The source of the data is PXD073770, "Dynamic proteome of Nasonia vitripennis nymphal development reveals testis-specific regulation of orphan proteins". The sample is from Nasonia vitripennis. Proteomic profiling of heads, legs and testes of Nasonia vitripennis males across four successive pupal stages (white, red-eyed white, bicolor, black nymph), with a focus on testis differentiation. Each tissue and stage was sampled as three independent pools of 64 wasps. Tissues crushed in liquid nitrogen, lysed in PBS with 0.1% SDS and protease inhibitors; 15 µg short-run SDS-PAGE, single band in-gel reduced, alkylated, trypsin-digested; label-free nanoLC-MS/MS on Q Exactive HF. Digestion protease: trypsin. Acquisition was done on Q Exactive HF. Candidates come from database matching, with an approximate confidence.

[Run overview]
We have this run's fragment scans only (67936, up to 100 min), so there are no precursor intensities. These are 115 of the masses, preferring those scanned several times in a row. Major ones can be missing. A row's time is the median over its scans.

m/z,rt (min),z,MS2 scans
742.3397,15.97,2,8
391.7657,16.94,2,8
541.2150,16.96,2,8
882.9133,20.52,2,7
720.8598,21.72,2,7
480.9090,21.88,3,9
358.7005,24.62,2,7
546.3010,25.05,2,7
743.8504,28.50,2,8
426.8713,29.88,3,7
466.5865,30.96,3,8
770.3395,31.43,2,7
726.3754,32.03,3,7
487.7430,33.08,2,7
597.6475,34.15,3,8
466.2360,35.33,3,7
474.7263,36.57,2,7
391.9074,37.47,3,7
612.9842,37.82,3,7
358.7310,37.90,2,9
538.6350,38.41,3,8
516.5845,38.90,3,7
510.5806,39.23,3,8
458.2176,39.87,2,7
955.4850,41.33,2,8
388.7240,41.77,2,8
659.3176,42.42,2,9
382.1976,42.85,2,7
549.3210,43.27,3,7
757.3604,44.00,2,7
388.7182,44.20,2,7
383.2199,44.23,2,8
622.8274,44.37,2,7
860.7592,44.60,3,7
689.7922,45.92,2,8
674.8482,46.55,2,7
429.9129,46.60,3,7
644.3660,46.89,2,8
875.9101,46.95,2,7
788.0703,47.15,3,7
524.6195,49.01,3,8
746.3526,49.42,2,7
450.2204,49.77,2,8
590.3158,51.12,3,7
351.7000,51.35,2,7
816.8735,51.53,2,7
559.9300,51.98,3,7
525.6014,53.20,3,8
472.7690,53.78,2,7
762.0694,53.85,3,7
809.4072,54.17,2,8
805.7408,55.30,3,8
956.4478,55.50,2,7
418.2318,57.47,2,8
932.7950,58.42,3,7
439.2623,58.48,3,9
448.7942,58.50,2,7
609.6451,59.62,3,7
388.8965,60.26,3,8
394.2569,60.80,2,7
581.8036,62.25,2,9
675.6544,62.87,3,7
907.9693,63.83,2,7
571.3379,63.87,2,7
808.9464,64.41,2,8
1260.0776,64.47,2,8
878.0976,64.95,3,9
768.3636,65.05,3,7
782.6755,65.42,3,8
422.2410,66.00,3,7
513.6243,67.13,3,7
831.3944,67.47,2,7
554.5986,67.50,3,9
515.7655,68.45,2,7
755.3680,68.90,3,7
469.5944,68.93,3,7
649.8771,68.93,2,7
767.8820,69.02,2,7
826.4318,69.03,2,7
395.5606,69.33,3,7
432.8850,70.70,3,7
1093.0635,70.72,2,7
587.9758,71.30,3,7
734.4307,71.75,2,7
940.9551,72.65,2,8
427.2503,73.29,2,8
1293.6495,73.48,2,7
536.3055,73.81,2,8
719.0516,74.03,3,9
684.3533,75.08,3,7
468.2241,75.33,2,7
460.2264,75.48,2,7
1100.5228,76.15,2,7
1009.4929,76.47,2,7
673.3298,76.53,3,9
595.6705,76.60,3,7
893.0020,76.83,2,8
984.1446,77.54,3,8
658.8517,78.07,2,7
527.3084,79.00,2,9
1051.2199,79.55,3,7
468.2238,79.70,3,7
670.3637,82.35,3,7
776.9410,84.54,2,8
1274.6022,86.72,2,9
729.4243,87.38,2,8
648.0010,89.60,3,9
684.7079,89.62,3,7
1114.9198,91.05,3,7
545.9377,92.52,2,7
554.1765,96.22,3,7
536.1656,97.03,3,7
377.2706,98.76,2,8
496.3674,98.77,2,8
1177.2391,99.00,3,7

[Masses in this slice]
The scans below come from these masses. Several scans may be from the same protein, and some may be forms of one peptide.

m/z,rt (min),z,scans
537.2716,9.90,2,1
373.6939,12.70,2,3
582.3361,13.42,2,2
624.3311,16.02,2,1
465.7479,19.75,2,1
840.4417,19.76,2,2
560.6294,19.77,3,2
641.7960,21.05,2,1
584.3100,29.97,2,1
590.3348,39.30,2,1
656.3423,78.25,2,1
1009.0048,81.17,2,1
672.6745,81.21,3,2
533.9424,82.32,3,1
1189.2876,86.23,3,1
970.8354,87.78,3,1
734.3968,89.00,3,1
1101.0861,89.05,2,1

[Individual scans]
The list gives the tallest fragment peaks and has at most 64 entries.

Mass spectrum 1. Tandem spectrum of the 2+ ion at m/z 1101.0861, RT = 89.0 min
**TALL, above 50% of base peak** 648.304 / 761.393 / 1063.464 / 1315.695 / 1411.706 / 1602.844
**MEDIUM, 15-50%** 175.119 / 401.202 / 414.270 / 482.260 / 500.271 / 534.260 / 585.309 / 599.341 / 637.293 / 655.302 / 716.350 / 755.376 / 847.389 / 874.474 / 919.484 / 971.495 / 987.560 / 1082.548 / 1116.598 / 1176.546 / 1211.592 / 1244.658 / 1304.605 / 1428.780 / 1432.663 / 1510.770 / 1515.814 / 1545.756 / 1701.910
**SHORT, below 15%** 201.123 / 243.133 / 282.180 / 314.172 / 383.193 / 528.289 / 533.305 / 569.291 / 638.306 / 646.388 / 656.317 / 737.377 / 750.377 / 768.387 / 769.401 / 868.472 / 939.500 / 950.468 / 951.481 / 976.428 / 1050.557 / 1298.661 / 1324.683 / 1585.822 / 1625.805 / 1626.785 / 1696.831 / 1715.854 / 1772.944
Peak identities: 175.119 is y1 | 534.260 is y5 | 648.304 is y6 | 761.393 is y7 | 874.474 is y8 | 987.560 is y9 | 1116.598 is y10 | 1244.658 is y11 | 1315.695 is y12 | 1428.780 is y13 | 1515.814 is y14 | 1602.844 is y15 | 1701.910 is y16 | 1772.944 is y17 | 500.271 is b5 | 599.341 is b6 | 1298.661 is y12-NH3 | 1585.822 is y15-NH3 | 282.180 is b3-H2O | 482.260 is b5-H2O | 868.472 is b9-H2O | 201.123 is int. SL | 243.133 is int. LE | 314.172 is int. LEA | 401.202 is int. SLEA
Match: VSLEAVSSIAQELLLNSSNAR - 90%
Source protein: Microtubule-actin cross-linking factor 1 (A0A7M7Q4I4)
Probably mixed in: DGAGPSGLLQQISEMMGPQGAR, charge 2, m/z 1100.53; its peaks: 528.289 is y5 | 585.309 is y6 | 655.302 is b8 | 716.350 is y7 | 768.387 is b9 | 847.389 is y8 | 976.428 is y9 | 1063.464 is y10 | 1176.546 is y11 | 1304.605 is y12 | 1432.663 is y13 | 1545.756 is y14 | 1715.854 is y16

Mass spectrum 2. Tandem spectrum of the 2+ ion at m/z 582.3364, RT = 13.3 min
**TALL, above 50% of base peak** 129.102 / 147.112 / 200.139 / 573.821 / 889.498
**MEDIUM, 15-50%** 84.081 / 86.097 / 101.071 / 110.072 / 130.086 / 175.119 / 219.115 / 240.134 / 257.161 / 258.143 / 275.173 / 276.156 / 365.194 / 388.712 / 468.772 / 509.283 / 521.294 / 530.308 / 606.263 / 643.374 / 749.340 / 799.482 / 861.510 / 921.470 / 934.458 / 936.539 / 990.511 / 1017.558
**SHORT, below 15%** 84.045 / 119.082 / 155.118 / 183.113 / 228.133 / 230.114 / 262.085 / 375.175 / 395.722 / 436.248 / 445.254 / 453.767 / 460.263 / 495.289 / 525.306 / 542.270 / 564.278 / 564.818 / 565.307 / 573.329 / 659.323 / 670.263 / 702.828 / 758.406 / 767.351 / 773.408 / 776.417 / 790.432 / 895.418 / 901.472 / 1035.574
Peak identities: 147.112 is y1 | 275.173 is y2 | 643.374 is y6 | 799.482 is y7 | 936.539 is y8 | 468.772 is y8 2+ | 228.133 is b2 | 365.194 is b3 | 521.294 is b4 | 776.417 is b7 | 388.712 is b7 2+ | 889.498 is b8 | 445.254 is b8 2+ | 1017.558 is b9 | 509.283 is b9 2+ | 129.102 is y1-H2O | 130.086 is y1-NH3 | 257.161 is y2-H2O | 258.143 is y2-NH3 | 460.263 is y8-NH3 2+ | 758.406 is b7-H2O | 436.248 is b8-H2O 2+ | 200.139 is a2 | 861.510 is a8 | 573.329 is p-H2O 2+ | 573.821 is p-NH3 2+ | 84.045 is imm Q-NH3 | 84.081 is imm K-NH3 | 86.097 is imm L/I | 101.071 is imm Q | 110.072 is imm H
Match: NLHRPASLQK - 99%
Source protein: Microtubule-actin cross-linking factor 1 (A0A7M7Q4I4)

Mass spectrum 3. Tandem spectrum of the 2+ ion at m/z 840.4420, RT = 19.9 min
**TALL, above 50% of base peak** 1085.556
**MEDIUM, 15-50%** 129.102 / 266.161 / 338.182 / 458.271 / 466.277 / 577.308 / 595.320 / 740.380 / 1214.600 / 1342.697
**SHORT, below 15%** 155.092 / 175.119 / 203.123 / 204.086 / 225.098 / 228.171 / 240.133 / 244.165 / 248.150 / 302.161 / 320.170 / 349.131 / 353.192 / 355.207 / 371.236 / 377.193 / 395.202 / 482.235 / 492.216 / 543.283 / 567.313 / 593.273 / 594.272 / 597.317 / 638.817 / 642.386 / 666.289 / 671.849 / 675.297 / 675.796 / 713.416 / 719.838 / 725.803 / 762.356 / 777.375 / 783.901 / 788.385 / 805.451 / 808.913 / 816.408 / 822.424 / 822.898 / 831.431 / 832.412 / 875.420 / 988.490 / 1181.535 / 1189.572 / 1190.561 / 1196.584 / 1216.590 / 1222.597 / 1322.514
Peak identities: 175.119 is y1 | 371.236 is y3 | 458.271 is y4 | 788.385 is y7 | 875.420 is y8 | 988.490 is y9 | 1085.556 is y10 | 543.283 is y10 2+ | 1214.600 is y11 | 1342.697 is y12 | 671.849 is y12 2+ | 740.380 is y13 2+ | 783.901 is y14 2+ | 338.182 is b3 | 466.277 is b4 | 595.320 is b5 | 805.451 is b7 | 1222.597 is b11 | 1196.584 is y11-H2O | 320.170 is b3-H2O | 577.308 is b5-H2O | 831.431 is p-H2O 2+ | 225.098 is int. SH | 266.161 is int. HK | 353.192 is int. SHK | 377.193 is int. HKE-H2O | 395.202 is int. HKE | 482.235 is int. SHKE
Match: LSHKEPISSQDSPVR - 99%
Source protein: Microtubule-actin cross-linking factor 1 (A0A7M7Q4I4)

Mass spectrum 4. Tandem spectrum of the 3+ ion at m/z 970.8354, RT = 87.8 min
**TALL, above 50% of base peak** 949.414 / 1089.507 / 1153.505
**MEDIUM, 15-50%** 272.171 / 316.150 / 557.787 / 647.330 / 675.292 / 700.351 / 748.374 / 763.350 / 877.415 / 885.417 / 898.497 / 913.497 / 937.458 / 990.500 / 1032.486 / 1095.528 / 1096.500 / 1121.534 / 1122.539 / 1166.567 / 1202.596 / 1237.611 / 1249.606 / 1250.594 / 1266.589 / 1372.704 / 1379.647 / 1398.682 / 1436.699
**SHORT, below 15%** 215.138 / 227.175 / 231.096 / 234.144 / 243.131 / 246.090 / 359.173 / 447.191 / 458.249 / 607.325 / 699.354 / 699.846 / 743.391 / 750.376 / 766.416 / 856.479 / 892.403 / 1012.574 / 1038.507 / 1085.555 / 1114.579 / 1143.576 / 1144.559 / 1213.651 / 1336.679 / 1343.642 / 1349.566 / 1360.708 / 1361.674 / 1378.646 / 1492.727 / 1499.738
Peak identities: 272.171 is y2 | 458.249 is y3 | 763.350 is y6 | 892.403 is y7 | 949.414 is y8 | 1096.500 is y9 | 1153.505 is y10 | 1266.589 is y11 | 1436.699 is y13 | 231.096 is b2 | 898.497 is b8 | 1114.579 is b10 | 557.787 is b10 2+ | 1213.651 is b11 | 607.325 is b11 2+ | 1360.708 is b12 | 699.354 is y6-CH4SO | 885.417 is y8-CH4SO | 1032.486 is y9-CH4SO | 1089.507 is y10-CH4SO | 1202.596 is y11-CH4SO | 1361.674 is y12-H2O | 1372.704 is y13-CH4SO | 700.351 is y6-CH4SO isotope
Match: TELKQQGITDVFIGLIGFGEGM[Oxidation]TWPR as its M+1 isotope - 90%
Source protein: Apolipophorins (100120378, A0A7M7G5E8)
Probably mixed in: SVEMLEQMIETGMNVAR, charge 2, m/z 969.46; its peaks: 316.150 is b3 | 447.191 is b4 | 647.330 is y6 | 748.374 is y7 | 877.415 is y8 | 990.500 is y9 | 1121.534 is y10 | 1249.606 is y11 | 1378.646 is y12

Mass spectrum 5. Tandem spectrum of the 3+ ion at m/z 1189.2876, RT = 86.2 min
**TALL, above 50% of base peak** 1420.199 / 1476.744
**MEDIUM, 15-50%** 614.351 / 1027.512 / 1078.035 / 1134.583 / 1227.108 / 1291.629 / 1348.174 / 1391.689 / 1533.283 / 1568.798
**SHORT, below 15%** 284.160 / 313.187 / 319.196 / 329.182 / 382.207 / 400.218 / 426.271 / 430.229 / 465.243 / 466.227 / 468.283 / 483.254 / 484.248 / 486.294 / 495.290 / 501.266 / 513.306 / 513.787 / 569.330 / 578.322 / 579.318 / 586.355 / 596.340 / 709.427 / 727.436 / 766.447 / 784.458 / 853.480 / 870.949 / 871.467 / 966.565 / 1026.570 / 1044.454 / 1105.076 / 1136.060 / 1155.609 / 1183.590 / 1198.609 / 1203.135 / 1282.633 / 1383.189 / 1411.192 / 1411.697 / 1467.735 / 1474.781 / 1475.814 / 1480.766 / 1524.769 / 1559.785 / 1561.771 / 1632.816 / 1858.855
Peak identities: 1026.570 is y8 | 513.787 is y8 2+ | 1155.609 is y9 | 870.949 is y14 2+ | 1027.512 is y17 2+ | 1078.035 is y18 2+ | 1134.583 is y19 2+ | 1198.609 is y20 2+ | 1227.108 is y21 2+ | 1291.629 is y22 2+ | 1348.174 is y23 2+ | 1391.689 is y24 2+ | 1420.199 is y25 2+ | 1476.744 is y26 2+ | 1533.283 is y27 2+ | 1568.798 is y28 2+ | 1632.816 is y29 2+ | 430.229 is b4 | 501.266 is b5 | 614.351 is b6 | 727.436 is b7 | 784.458 is b8 | 1282.633 is y22-H2O 2+ | 1383.189 is y24-NH3 2+ | 1411.192 is y25-H2O 2+ | 1411.697 is y25-NH3 2+ | 1467.735 is y26-H2O 2+ | 1524.769 is y27-NH3 2+ | 1559.785 is y28-H2O 2+ | 284.160 is b3-H2O | 483.254 is b5-H2O | 484.248 is b5-NH3 | 596.340 is b6-H2O | 709.427 is b7-H2O | 766.447 is b8-H2O | 853.480 is b9-H2O | 966.565 is b10-H2O | 586.355 is a6 | 1183.590 is p-NH3 3+ | 313.187 is int. LQA | 329.182 is int. SLQ | 400.218 is int. SLQA | 426.271 is int. LQAL
Match: TSLQALLGSLEGQLTPSETNQLEEPVRELQER - 99%
Source protein: Microtubule-actin cross-linking factor 1 (A0A7M7Q4I4)

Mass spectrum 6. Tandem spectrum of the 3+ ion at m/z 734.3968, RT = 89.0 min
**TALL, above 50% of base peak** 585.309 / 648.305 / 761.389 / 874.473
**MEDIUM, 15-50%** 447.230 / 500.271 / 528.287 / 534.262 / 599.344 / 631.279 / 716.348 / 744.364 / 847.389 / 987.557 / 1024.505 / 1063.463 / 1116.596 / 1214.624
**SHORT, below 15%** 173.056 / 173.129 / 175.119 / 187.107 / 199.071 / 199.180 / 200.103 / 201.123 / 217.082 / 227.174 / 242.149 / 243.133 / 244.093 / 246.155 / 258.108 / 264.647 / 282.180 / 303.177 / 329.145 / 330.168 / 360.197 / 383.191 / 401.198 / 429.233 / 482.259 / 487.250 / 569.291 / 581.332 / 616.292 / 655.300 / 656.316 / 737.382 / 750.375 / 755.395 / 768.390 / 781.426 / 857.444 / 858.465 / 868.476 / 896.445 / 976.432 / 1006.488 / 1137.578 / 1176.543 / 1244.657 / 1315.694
The same neutral mass as scan 1, in a different charge state and at about the same time. The peaks in common include that scan's y5, y6, y7, y8, y9, y10, y11 and y12.
Peak identities: 175.119 is y1 | 246.155 is y2 | 360.197 is y3 | 447.230 is y4 | 534.262 is y5 | 648.305 is y6 | 761.389 is y7 | 874.473 is y8 | 987.557 is y9 | 1116.596 is y10 | 1244.657 is y11 | 1315.694 is y12 | 187.107 is b2 | 429.233 is b4 | 500.271 is b5 | 599.344 is b6 | 1214.624 is b12 | 631.279 is y6-NH3 | 744.364 is y7-NH3 | 857.444 is y8-NH3 | 282.180 is b3-H2O | 482.259 is b5-H2O | 581.332 is b6-H2O | 755.395 is b8-H2O | 868.476 is b9-H2O | 173.129 is int. SL-CO | 199.180 is int. LL-CO | 200.103 is int. AQ | 201.123 is int. SL | 227.174 is int. LL | 243.133 is int. LE | 258.108 is int. QE | 329.145 is int. AQE | 330.168 is int. SLE
Match: VSLEAVSSIAQELLLNSSNAR - 99%
Source protein: Microtubule-actin cross-linking factor 1 (A0A7M7Q4I4)
Probably mixed in: DGAGPSGLLQQISEMMGPQGAR, charge 3, m/z 734.02; its peaks: 173.056 is b2 | 244.093 is b3 | 303.177 is y3 | 528.287 is y5 | 585.309 is y6 | 655.300 is b8 | 716.348 is y7 | 768.390 is b9 | 847.389 is y8 | 896.445 is b10 | 976.432 is y9 | 1024.505 is b11 | 1063.463 is y10 | 1176.543 is y11

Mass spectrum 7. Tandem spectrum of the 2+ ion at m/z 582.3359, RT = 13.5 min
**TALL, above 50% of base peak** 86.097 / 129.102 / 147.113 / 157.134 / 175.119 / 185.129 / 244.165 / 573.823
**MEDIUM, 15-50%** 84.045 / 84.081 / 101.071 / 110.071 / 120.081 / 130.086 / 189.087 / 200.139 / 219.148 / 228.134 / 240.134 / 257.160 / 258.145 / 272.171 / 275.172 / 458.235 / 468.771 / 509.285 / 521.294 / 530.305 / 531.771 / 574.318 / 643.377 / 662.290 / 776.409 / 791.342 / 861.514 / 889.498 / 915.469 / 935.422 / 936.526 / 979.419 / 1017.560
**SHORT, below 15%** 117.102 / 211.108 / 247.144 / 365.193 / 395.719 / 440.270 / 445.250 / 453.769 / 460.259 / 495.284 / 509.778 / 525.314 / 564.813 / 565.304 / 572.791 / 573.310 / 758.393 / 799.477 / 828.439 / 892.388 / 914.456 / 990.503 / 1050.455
Same precursor as scan 2 and at about the same time. Shared peaks include that scan's b9, b9 2+, y1, y2, y6, y7, y8 and y8 2+.
Peak identities: 147.113 is y1 | 275.172 is y2 | 643.377 is y6 | 799.477 is y7 | 936.526 is y8 | 468.771 is y8 2+ | 525.314 is y9 2+ | 228.134 is b2 | 365.193 is b3 | 521.294 is b4 | 776.409 is b7 | 889.498 is b8 | 445.250 is b8 2+ | 1017.560 is b9 | 509.285 is b9 2+ | 129.102 is y1-H2O | 130.086 is y1-NH3 | 257.160 is y2-H2O | 258.145 is y2-NH3 | 460.259 is y8-NH3 2+ | 211.108 is b2-NH3 | 200.139 is a2 | 573.823 is p-NH3 2+ | 84.045 is imm Q-NH3 | 84.081 is imm K-NH3 | 86.097 is imm L/I | 101.071 is imm Q | 110.071 is imm H
Match: NLHRPASLQK - 99%
Source protein: Microtubule-actin cross-linking factor 1 (A0A7M7Q4I4)
Probably mixed in: LASTETSDDPK, charge 2, m/z 582.28; its peaks: 185.129 is b2 | 244.165 is y2 | 791.342 is y7 | 892.388 is y8 | 979.419 is y9 | 1050.455 is y10

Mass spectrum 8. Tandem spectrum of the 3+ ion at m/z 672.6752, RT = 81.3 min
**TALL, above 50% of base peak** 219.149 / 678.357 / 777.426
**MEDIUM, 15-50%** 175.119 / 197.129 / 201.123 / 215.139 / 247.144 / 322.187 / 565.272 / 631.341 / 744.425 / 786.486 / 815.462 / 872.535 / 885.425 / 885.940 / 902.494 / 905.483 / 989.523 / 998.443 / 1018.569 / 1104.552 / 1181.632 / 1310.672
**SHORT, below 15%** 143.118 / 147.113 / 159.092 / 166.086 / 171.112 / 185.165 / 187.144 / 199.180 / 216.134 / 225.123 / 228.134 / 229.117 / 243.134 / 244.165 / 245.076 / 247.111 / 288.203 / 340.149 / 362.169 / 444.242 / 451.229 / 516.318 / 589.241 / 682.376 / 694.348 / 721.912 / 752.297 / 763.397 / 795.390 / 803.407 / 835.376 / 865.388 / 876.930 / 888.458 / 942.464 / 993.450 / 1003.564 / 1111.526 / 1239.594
Peak identities: 175.119 is y1 | 322.187 is y2 | 451.229 is y3 | 565.272 is y4 | 678.357 is y5 | 777.426 is y6 | 905.483 is y7 | 1018.569 is y8 | 1181.632 is y9 | 1310.672 is y10 | 763.397 is y12 2+ | 247.144 is b2 | 362.169 is b3 | 835.376 is b7 | 998.443 is b8 | 1111.526 is b9 | 1239.594 is b10 | 888.458 is y7-NH3 | 444.242 is y7-H2O 2+ | 876.930 is y14-NH3 2+ | 219.149 is a2 | 216.134 is int. SK | 228.134 is int. QV | 245.076 is int. DE
Match: FVDESKEYLQVLNEFR - 99%
Source protein: Microtubule-actin cross-linking factor 1 (A0A7M7Q4I4)

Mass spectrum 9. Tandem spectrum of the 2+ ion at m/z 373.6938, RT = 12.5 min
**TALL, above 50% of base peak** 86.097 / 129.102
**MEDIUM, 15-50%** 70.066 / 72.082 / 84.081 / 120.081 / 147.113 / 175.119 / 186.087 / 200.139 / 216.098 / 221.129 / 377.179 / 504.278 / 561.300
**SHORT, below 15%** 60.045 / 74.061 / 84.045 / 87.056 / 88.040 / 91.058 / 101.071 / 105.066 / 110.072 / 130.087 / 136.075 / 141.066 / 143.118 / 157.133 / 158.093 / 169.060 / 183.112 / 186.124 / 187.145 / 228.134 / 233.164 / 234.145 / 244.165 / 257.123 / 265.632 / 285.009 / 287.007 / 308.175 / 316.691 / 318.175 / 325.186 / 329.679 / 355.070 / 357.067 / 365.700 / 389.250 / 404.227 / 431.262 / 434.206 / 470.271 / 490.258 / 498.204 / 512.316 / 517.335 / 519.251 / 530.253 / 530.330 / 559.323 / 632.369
Peak identities: 175.119 is y1 | 377.179 is y3 | 490.258 is y4 | 561.300 is y5 | 186.087 is b2 | 257.123 is b3 | 169.060 is b2-NH3 | 158.093 is a2 | 60.045 is imm S | 86.097 is imm L/I | 87.056 is imm N | 88.040 is imm D
Match: ANALSDR - 95%
Source protein: Microtubule-actin cross-linking factor 1 (A0A7M7Q4I4)

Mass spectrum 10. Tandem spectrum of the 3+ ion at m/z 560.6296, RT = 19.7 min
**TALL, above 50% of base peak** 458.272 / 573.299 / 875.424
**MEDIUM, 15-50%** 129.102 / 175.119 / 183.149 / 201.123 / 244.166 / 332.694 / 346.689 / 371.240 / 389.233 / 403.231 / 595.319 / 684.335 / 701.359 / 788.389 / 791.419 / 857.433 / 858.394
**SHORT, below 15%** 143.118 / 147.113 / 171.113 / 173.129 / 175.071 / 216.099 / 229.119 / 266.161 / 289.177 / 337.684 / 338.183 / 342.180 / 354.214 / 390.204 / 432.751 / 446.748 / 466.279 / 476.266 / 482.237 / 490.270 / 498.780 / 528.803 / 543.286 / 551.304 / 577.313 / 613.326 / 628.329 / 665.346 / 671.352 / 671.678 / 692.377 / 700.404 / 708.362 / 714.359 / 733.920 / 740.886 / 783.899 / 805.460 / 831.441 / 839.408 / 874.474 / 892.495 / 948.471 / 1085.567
The same neutral mass as scan 3, in a different charge state and at about the same time. Shared peaks include that scan's y1, y3, y4, y7, y8, y10, y10 2+ and y14 2+.
Peak identities: 175.119 is y1 | 371.240 is y3 | 458.272 is y4 | 573.299 is y5 | 701.359 is y6 | 788.389 is y7 | 875.424 is y8 | 1085.567 is y10 | 543.286 is y10 2+ | 783.899 is y14 2+ | 201.123 is b2 | 338.183 is b3 | 466.279 is b4 | 595.319 is b5 | 692.377 is b6 | 346.689 is b6 2+ | 805.460 is b7 | 403.231 is b7 2+ | 892.495 is b8 | 446.748 is b8 2+ | 490.270 is b9 2+ | 354.214 is y3-NH3 | 684.335 is y6-NH3 | 342.180 is y6-H2O 2+ | 858.394 is y8-NH3 | 577.313 is b5-H2O | 337.684 is b6-H2O 2+ | 874.474 is b8-H2O | 173.129 is a2 | 175.071 is int. SS | 216.099 is int. SQ | 266.161 is int. HK | 482.237 is int. SHKE
Match: LSHKEPISSQDSPVR - 99%
Source protein: Microtubule-actin cross-linking factor 1 (A0A7M7Q4I4)

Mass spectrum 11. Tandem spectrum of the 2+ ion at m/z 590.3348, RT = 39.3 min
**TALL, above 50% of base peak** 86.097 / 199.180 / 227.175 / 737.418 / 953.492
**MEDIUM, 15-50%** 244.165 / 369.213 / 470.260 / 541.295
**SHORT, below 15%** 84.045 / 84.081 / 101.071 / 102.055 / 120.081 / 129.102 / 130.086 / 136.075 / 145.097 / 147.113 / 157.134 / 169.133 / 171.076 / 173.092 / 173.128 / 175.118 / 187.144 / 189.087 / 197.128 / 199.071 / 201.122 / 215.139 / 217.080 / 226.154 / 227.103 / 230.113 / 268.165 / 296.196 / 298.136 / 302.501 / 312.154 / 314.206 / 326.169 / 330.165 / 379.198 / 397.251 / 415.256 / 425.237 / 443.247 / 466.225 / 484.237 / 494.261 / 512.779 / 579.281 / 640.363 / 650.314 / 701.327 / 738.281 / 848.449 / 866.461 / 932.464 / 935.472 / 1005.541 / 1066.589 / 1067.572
Peak identities: 147.113 is y1 | 244.165 is y2 | 470.260 is y4 | 541.295 is y5 | 640.363 is y6 | 737.418 is y7 | 369.213 is y7 2+ | 866.461 is y8 | 953.492 is y9 | 227.175 is b2 | 314.206 is b3 | 443.247 is b4 | 129.102 is y1-H2O | 130.086 is y1-NH3 | 226.154 is y2-H2O | 848.449 is y8-H2O | 296.196 is b3-H2O | 425.237 is b4-H2O | 199.180 is a2 | 415.256 is a4 | 169.133 is int. PV-CO | 173.128 is int. LS-CO | 189.087 is int. SE-CO | 197.128 is int. PV | 199.071 is int. SE-H2O | 201.122 is int. LS | 217.080 is int. SE | 227.103 is int. EP | 268.165 is int. PVA | 298.136 is int. APE | 312.154 is int. LSE-H2O | 326.169 is int. EPV | 330.165 is int. LSE | 494.261 is int. PVAPE | 84.045 is imm E-H2O | 84.081 is imm K-NH3 | 86.097 is imm L/I | 102.055 is imm E
Match: ILSEPVAPEPK - 99%
Source protein: Microtubule-actin cross-linking factor 1 (A0A7M7Q4I4)

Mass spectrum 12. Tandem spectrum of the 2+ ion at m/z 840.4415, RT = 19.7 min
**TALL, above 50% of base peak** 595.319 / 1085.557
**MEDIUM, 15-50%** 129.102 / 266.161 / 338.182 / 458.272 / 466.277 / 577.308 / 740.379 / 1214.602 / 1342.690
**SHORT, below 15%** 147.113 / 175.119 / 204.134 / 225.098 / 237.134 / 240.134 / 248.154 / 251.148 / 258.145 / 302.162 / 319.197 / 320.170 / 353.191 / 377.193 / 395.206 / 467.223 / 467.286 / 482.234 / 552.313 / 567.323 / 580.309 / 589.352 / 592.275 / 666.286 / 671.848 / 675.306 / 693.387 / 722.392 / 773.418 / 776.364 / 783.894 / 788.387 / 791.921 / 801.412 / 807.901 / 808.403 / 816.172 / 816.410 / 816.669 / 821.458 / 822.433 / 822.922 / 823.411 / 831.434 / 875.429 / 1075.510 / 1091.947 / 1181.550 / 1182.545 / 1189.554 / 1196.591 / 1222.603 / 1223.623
Same precursor as scan 3 and at about the same time. The peaks in common include scan 3's y4, y7, y10, y11, y12, y12 2+, y13 2+ and y14 2+.
Peak identities: 175.119 is y1 | 458.272 is y4 | 788.387 is y7 | 1085.557 is y10 | 1214.602 is y11 | 1342.690 is y12 | 671.848 is y12 2+ | 740.379 is y13 2+ | 783.894 is y14 2+ | 338.182 is b3 | 466.277 is b4 | 595.319 is b5 | 1222.603 is b11 | 1196.591 is y11-H2O | 320.170 is b3-H2O | 577.308 is b5-H2O | 567.323 is a5 | 831.434 is p-H2O 2+ | 225.098 is int. SH | 240.134 is int. KE-H2O | 258.145 is int. KE | 266.161 is int. HK | 353.191 is int. SHK | 377.193 is int. HKE-H2O | 395.206 is int. HKE | 482.234 is int. SHKE
Match: LSHKEPISSQDSPVR - 99%
Source protein: Microtubule-actin cross-linking factor 1 (A0A7M7Q4I4)

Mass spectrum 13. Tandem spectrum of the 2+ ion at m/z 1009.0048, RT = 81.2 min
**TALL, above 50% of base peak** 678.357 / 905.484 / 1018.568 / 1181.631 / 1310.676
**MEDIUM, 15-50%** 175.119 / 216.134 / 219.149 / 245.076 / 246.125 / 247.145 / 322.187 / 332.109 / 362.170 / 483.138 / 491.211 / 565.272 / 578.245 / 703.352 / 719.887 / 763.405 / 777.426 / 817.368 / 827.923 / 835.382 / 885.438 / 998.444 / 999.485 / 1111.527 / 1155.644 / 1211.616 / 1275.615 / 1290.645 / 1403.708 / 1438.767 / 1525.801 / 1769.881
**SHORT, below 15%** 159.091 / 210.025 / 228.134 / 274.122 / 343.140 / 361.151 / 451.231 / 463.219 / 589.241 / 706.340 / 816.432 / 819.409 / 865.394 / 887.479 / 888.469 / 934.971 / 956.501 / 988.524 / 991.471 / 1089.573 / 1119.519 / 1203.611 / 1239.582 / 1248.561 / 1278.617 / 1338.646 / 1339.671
Peak identities: 175.119 is y1 | 322.187 is y2 | 451.231 is y3 | 565.272 is y4 | 678.357 is y5 | 777.426 is y6 | 905.484 is y7 | 1018.568 is y8 | 1181.631 is y9 | 1310.676 is y10 | 1438.767 is y11 | 719.887 is y11 2+ | 1525.801 is y12 | 763.405 is y12 2+ | 827.923 is y13 2+ | 1769.881 is y14 | 885.438 is y14 2+ | 934.971 is y15 2+ | 247.145 is b2 | 362.170 is b3 | 491.211 is b4 | 578.245 is b5 | 706.340 is b6 | 835.382 is b7 | 998.444 is b8 | 1111.527 is b9 | 1239.582 is b10 | 1338.646 is b11 | 887.479 is y7-H2O | 819.409 is y13-NH3 2+ | 817.368 is b7-H2O | 219.149 is a2 | 463.219 is a4 | 216.134 is int. SK | 228.134 is int. QV | 245.076 is int. DE | 332.109 is int. DES
Match: FVDESKEYLQVLNEFR as its M+1 isotope - 99%
Source protein: Microtubule-actin cross-linking factor 1 (A0A7M7Q4I4)

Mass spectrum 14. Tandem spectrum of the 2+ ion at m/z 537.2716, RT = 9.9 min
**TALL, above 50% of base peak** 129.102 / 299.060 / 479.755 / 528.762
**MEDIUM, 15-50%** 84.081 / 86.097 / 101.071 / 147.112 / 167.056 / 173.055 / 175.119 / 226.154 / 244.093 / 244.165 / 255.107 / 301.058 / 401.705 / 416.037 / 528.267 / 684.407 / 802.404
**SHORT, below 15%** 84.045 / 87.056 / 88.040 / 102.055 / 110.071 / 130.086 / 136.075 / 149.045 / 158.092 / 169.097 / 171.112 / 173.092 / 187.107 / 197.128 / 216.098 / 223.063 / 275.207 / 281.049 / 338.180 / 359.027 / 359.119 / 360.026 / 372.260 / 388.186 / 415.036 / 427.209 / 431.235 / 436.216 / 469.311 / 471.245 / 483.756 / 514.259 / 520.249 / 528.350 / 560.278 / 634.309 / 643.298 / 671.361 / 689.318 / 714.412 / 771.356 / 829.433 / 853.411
Peak identities: 175.119 is y1 | 431.235 is y3 | 560.278 is y4 | 689.318 is y5 | 802.404 is y6 | 401.705 is y6 2+ | 479.755 is y7 2+ | 514.259 is b4 | 643.298 is b5 | 771.356 is b6 | 158.092 is y1-NH3 | 471.245 is y7-NH3 2+ | 255.107 is b2-NH3 | 88.040 is a1 | 528.267 is p-H2O 2+ | 528.762 is p-NH3 2+ | 84.045 is imm E-H2O | 86.097 is imm L/I | 101.071 is imm Q | 102.055 is imm E
Match: DRLEEQQR - 99%
Source protein: Microtubule-actin cross-linking factor 1 (A0A7M7Q4I4)

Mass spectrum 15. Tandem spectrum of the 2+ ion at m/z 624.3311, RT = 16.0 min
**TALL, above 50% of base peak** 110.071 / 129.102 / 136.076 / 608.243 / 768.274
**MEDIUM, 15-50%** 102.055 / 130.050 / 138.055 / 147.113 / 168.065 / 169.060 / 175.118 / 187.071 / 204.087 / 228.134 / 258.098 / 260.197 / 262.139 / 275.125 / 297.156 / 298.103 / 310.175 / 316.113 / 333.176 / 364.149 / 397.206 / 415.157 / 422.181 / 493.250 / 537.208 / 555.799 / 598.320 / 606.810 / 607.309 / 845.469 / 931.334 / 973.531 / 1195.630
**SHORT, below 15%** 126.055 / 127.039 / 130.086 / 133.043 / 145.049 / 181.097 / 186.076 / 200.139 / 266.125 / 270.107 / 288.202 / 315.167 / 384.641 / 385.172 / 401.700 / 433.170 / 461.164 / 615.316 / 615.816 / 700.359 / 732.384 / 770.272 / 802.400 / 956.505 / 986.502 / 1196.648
Peak identities: 147.113 is y1 | 262.139 is y2 | 333.176 is y3 | 732.384 is y7 | 845.469 is y8 | 973.531 is y9 | 555.799 is y10 2+ | 275.125 is b2 | 802.400 is b7 | 401.700 is b7 2+ | 986.502 is b9 | 129.102 is y1-H2O | 130.086 is y1-NH3 | 315.167 is y3-H2O | 956.505 is y9-NH3 | 385.172 is b3-H2O | 615.316 is p-H2O 2+ | 615.816 is p-NH3 2+ | 110.071 is imm H
Match: HHQLSQALADK - 99%
Source protein: Microtubule-actin cross-linking factor 1 (A0A7M7Q4I4)
Probably mixed in: EGEYC[Carbamidomethyl]ADSC[Carbamidomethyl]R, charge 2, m/z 623.73; its peaks: 175.118 is y1 | 187.071 is b2 | 316.113 is b3 | 422.181 is y3 | 537.208 is y4 | 608.243 is y5 | 768.274 is y6 | 931.334 is y7

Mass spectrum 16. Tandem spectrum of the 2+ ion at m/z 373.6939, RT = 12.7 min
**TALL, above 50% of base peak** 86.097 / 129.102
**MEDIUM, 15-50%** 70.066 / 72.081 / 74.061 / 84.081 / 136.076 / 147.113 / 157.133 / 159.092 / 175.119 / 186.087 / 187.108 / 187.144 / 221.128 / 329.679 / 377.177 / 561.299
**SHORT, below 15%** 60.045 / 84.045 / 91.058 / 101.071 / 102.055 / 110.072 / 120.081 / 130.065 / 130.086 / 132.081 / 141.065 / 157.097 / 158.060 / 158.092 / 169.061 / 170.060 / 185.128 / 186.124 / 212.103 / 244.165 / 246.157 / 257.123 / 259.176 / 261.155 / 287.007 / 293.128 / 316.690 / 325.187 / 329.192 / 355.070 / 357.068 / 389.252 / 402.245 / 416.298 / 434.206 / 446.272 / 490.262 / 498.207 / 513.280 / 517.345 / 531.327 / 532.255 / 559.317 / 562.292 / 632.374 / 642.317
Same precursor as scan 9 and at about the same time. Recurring here: that scan's b2, b3, y1, y3, y4 and y5.
Peak identities: 175.119 is y1 | 377.177 is y3 | 490.262 is y4 | 561.299 is y5 | 186.087 is b2 | 257.123 is b3 | 169.061 is b2-NH3 | 158.092 is a2 | 60.045 is imm S | 86.097 is imm L/I
Match: ANALSDR - 95%
Source protein: Microtubule-actin cross-linking factor 1 (A0A7M7Q4I4)

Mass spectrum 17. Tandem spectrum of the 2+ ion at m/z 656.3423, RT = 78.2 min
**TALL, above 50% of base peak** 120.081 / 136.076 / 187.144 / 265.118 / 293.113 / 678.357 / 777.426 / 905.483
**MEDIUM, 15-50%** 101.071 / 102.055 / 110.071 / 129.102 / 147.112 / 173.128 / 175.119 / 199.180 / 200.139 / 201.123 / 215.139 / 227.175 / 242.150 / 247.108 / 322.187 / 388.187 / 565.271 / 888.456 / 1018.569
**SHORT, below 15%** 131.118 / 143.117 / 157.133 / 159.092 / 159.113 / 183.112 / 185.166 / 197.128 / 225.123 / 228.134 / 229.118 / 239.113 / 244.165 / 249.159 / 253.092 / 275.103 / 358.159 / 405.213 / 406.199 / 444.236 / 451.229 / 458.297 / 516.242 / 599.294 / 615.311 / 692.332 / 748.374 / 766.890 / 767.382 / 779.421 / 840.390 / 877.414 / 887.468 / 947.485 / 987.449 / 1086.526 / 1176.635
Peak identities: 175.119 is y1 | 322.187 is y2 | 451.229 is y3 | 565.271 is y4 | 678.357 is y5 | 777.426 is y6 | 905.483 is y7 | 1018.569 is y8 | 293.113 is b2 | 406.199 is b3 | 887.468 is y7-H2O | 888.456 is y7-NH3 | 444.236 is y7-H2O 2+ | 275.103 is b2-H2O | 388.187 is b3-H2O | 516.242 is b4-H2O | 615.311 is b5-H2O | 102.055 is a1 | 265.118 is a2 | 200.139 is int. QV-CO | 228.134 is int. QV | 242.150 is int. LQ | 405.213 is int. YLQ | 101.071 is imm Q | 120.081 is imm F | 136.076 is imm Y
Match: EYLQVLNEFR as its M+1 isotope - 99%
Source protein: Microtubule-actin cross-linking factor 1 (A0A7M7Q4I4)

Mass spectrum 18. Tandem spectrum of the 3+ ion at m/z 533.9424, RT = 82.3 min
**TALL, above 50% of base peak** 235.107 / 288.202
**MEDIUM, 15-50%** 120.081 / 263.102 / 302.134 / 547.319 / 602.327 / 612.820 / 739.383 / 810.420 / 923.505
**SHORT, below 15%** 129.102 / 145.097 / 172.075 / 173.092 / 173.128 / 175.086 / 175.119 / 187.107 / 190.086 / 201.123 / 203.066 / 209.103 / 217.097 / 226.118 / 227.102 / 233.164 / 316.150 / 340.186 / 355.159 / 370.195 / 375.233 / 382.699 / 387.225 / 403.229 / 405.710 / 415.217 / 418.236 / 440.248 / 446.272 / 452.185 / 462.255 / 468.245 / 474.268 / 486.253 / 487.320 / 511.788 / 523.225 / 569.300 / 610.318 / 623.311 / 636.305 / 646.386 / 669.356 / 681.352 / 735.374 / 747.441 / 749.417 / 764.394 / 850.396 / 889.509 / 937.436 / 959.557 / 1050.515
Peak identities: 175.119 is y1 | 288.202 is y2 | 403.229 is y3 | 474.268 is y4 | 602.327 is y5 | 739.383 is y6 | 370.195 is y6 2+ | 810.420 is y7 | 405.710 is y7 2+ | 923.505 is y8 | 462.255 is y8 2+ | 511.788 is y9 2+ | 569.300 is y10 2+ | 612.820 is y11 2+ | 669.356 is y12 2+ | 263.102 is b2 | 235.107 is a2 | 173.128 is int. IS-CO | 201.123 is int. IS | 203.066 is int. SD | 209.103 is int. AH | 302.134 is int. SDV | 316.150 is int. ISD | 415.217 is int. ISDV | 452.185 is int. HQAD | 120.081 is imm F
Match: DFISDVIAHQADLR - 99%
Source protein: Microtubule-actin cross-linking factor 1 (A0A7M7Q4I4)
Probably mixed in: ATPQEIAAATVTALSR, charge 3, m/z 533.96; its peaks: 173.092 is b2 | 375.233 is y3 | 446.272 is y4 | 547.319 is y5 | 646.386 is y6 | 889.509 is y9

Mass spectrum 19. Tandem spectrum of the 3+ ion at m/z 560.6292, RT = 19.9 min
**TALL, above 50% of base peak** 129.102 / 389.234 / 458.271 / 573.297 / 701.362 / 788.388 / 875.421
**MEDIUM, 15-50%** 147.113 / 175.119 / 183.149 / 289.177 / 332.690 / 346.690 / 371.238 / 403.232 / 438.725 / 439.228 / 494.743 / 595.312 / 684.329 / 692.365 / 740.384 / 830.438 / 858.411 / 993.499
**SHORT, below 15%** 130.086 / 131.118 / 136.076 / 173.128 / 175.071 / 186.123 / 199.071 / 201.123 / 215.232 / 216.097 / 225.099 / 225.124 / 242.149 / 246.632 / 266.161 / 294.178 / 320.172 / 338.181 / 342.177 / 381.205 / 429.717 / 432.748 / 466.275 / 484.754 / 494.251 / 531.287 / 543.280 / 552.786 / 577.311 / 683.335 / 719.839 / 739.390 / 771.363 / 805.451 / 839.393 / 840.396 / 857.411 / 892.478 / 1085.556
Same precursor as scan 10 and at about the same time. The peaks in common include scan 10's y3, y4, y5, y6, y7, y8, y10 and y10 2+.
Peak identities: 175.119 is y1 | 371.238 is y3 | 186.123 is y3 2+ | 458.271 is y4 | 573.297 is y5 | 701.362 is y6 | 788.388 is y7 | 875.421 is y8 | 1085.556 is y10 | 543.280 is y10 2+ | 740.384 is y13 2+ | 201.123 is b2 | 338.181 is b3 | 466.275 is b4 | 595.312 is b5 | 692.365 is b6 | 346.690 is b6 2+ | 805.451 is b7 | 403.232 is b7 2+ | 892.478 is b8 | 684.329 is y6-NH3 | 342.177 is y6-H2O 2+ | 771.363 is y7-NH3 | 857.411 is y8-H2O | 320.172 is b3-H2O | 577.311 is b5-H2O | 173.128 is a2 | 175.071 is int. SS | 216.097 is int. SQ | 225.099 is int. SH | 266.161 is int. HK
Match: LSHKEPISSQDSPVR - 99%
Source protein: Microtubule-actin cross-linking factor 1 (A0A7M7Q4I4)

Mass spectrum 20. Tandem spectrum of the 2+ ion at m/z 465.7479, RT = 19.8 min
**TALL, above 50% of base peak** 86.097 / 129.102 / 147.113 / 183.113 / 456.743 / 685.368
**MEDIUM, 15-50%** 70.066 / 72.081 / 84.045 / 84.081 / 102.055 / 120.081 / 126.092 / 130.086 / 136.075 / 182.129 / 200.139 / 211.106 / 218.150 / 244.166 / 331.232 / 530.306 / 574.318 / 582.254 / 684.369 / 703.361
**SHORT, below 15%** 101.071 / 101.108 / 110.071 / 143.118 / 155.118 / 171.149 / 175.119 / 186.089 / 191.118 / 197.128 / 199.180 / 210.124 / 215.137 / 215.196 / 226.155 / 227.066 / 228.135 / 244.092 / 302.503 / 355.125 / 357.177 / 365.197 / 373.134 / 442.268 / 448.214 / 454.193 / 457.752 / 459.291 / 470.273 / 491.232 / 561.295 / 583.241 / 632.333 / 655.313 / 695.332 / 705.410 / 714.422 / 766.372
Peak identities: 147.113 is y1 | 218.150 is y2 | 331.232 is y3 | 459.291 is y4 | 574.318 is y5 | 703.361 is y6 | 228.135 is b2 | 357.177 is b3 | 129.102 is y1-H2O | 130.086 is y1-NH3 | 442.268 is y4-NH3 | 210.124 is b2-H2O | 211.106 is b2-NH3 | 454.193 is b4-H2O | 582.254 is b5-H2O | 695.332 is b6-H2O | 766.372 is b7-H2O | 101.071 is a1 | 200.139 is a2 | 456.743 is p-H2O 2+ | 244.092 is int. DQ | 355.125 is int. EDQ-H2O | 373.134 is int. EDQ | 72.081 is imm V | 84.045 is imm E-H2O | 84.081 is imm K-NH3 | 86.097 is imm L/I | 101.108 is imm K | 102.055 is imm E
Match: QVEDQLAK - 99%
Source protein: Microtubule-actin cross-linking factor 1 (A0A7M7Q4I4)

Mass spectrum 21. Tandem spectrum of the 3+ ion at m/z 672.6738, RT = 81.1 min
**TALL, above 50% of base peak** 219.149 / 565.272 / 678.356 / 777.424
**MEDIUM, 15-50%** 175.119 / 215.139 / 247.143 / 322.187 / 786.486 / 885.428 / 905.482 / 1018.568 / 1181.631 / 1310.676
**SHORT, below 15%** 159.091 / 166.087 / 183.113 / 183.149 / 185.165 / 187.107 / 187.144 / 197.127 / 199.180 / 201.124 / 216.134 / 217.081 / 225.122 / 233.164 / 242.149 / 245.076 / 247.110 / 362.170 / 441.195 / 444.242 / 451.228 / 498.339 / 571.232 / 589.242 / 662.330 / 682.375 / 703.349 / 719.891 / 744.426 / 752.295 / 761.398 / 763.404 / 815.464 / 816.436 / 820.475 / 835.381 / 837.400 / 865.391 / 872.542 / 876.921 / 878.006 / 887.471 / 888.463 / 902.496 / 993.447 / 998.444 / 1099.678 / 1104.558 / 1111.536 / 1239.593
Same precursor as scan 8 and at about the same time. Shared peaks include scan 8's y4, y5, y6, y7, y8, y9, y10 and y12 2+.
Peak identities: 175.119 is y1 | 322.187 is y2 | 451.228 is y3 | 565.272 is y4 | 678.356 is y5 | 777.424 is y6 | 905.482 is y7 | 1018.568 is y8 | 1181.631 is y9 | 1310.676 is y10 | 719.891 is y11 2+ | 763.404 is y12 2+ | 247.143 is b2 | 362.170 is b3 | 835.381 is b7 | 998.444 is b8 | 1111.536 is b9 | 1239.593 is b10 | 887.471 is y7-H2O | 888.463 is y7-NH3 | 444.242 is y7-H2O 2+ | 876.921 is y14-NH3 2+ | 219.149 is a2 | 216.134 is int. SK | 217.081 is int. ES | 242.149 is int. LQ | 245.076 is int. DE
Match: FVDESKEYLQVLNEFR - 99%
Source protein: Microtubule-actin cross-linking factor 1 (A0A7M7Q4I4)

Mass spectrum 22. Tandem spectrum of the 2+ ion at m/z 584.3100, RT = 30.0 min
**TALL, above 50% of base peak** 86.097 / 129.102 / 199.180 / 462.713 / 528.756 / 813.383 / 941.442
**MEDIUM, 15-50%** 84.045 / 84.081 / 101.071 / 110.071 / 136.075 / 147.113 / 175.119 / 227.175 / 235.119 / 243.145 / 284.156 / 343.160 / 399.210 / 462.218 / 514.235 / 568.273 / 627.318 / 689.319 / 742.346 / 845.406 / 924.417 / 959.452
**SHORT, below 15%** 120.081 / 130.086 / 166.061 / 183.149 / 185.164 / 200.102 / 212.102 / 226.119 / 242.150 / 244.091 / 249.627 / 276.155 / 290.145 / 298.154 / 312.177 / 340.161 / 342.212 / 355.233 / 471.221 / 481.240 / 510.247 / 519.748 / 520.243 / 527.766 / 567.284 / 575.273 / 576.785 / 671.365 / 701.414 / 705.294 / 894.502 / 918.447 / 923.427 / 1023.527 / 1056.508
Peak identities: 175.119 is y1 | 312.177 is y2 | 399.210 is y3 | 514.235 is y4 | 627.318 is y5 | 742.346 is y6 | 813.383 is y7 | 941.442 is y8 | 471.221 is y8 2+ | 527.766 is y9 2+ | 227.175 is b2 | 355.233 is b3 | 923.427 is y8-H2O | 924.417 is y8-NH3 | 462.218 is y8-H2O 2+ | 462.713 is y8-NH3 2+ | 199.180 is a2 | 200.102 is int. QA | 242.150 is int. LQ | 84.045 is imm Q-NH3 | 86.097 is imm L/I | 101.071 is imm Q | 110.071 is imm H
Match: LLQADLDSHR - 99%
Source protein: Microtubule-actin cross-linking factor 1 (A0A7M7Q4I4)

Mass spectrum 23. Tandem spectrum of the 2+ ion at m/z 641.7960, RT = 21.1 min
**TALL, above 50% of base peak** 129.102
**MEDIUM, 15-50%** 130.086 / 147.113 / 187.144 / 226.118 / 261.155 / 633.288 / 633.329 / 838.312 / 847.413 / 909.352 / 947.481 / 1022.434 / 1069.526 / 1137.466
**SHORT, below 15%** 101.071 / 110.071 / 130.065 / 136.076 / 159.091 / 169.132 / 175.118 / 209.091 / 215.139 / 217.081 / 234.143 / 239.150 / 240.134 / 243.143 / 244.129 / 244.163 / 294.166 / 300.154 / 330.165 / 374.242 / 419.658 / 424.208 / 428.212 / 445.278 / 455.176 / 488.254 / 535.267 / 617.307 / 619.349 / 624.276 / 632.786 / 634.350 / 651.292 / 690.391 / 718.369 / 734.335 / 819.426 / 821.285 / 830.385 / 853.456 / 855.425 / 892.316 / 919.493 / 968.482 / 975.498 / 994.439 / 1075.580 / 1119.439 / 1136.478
Peak identities: 147.113 is y1 | 261.155 is y2 | 374.242 is y3 | 445.278 is y4 | 838.312 is b6 | 419.658 is b6 2+ | 909.352 is b7 | 455.176 is b7 2+ | 1022.434 is b8 | 1136.478 is b9 | 129.102 is y1-H2O | 130.086 is y1-NH3 | 243.143 is y2-H2O | 244.129 is y2-NH3 | 821.285 is b6-NH3 | 892.316 is b7-NH3 | 1119.439 is b9-NH3 | 101.071 is a1 | 994.439 is a8 | 632.786 is p-H2O 2+ | 633.288 is p-NH3 2+ | 300.154 is int. DAL | 136.076 is imm Y
Match: QRDYC[Carbamidomethyl]DALNK - 90%
Source protein: Microtubule-actin cross-linking factor 1 (A0A7M7Q4I4)
Probably mixed in: RHPLEWQKPVSENSSK, charge 3, m/z 641.33; its peaks: 234.143 is y2 | 294.166 is b2 | 651.292 is y6 | 819.426 is b6 | 847.413 is y8 | 947.481 is b7 | 1075.580 is b8

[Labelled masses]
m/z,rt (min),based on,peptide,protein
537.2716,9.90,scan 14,DRLEEQQR,Microtubule-actin cross-linking factor 1 (A0A7M7Q4I4)
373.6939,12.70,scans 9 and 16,ANALSDR,Microtubule-actin cross-linking factor 1 (A0A7M7Q4I4)
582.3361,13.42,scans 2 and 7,NLHRPASLQK,Microtubule-actin cross-linking factor 1 (A0A7M7Q4I4)
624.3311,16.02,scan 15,HHQLSQALADK,Microtubule-actin cross-linking factor 1 (A0A7M7Q4I4)
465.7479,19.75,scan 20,QVEDQLAK,Microtubule-actin cross-linking factor 1 (A0A7M7Q4I4)
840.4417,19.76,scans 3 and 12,LSHKEPISSQDSPVR,Microtubule-actin cross-linking factor 1 (A0A7M7Q4I4)
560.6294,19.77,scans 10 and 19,LSHKEPISSQDSPVR,Microtubule-actin cross-linking factor 1 (A0A7M7Q4I4)
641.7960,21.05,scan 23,QRDYC[Carbamidomethyl]DALNK,Microtubule-actin cross-linking factor 1 (A0A7M7Q4I4)
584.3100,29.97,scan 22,LLQADLDSHR,Microtubule-actin cross-linking factor 1 (A0A7M7Q4I4)
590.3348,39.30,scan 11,ILSEPVAPEPK,Microtubule-actin cross-linking factor 1 (A0A7M7Q4I4)
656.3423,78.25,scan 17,EYLQVLNEFR as its M+1 isotope,Microtubule-actin cross-linking factor 1 (A0A7M7Q4I4)
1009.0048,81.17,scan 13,FVDESKEYLQVLNEFR as its M+1 isotope,Microtubule-actin cross-linking factor 1 (A0A7M7Q4I4)
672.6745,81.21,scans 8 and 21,FVDESKEYLQVLNEFR,Microtubule-actin cross-linking factor 1 (A0A7M7Q4I4)
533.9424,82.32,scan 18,DFISDVIAHQADLR,Microtubule-actin cross-linking factor 1 (A0A7M7Q4I4)
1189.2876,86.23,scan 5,TSLQALLGSLEGQLTPSETNQLEEPVRELQER,Microtubule-actin cross-linking factor 1 (A0A7M7Q4I4)
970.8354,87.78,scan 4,TELKQQGITDVFIGLIGFGEGM[Oxidation]TWPR as its M+1 isotope,Apolipophorins (A0A7M7G5E8)
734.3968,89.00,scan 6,VSLEAVSSIAQELLLNSSNAR,Microtubule-actin cross-linking factor 1 (A0A7M7Q4I4)
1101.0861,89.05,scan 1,VSLEAVSSIAQELLLNSSNAR,Microtubule-actin cross-linking factor 1 (A0A7M7Q4I4)

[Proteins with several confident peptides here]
- Scans 1, 2, 3, 5, 6, 7, 8, 9, 10, 11, 12, 13, 14, 15, 16, 17, 18, 19, 20, 21, 22 and 23: 14 peptides of Microtubule-actin cross-linking factor 1 (A0A7M7Q4I4). These scans cover residues 4451-4464, 4473-4488, 4495-4509, 4526-4532, 4540-4549, 4564-4582, 4602-4644, 4678-4695 and 4699-4729 of its 8240 residues.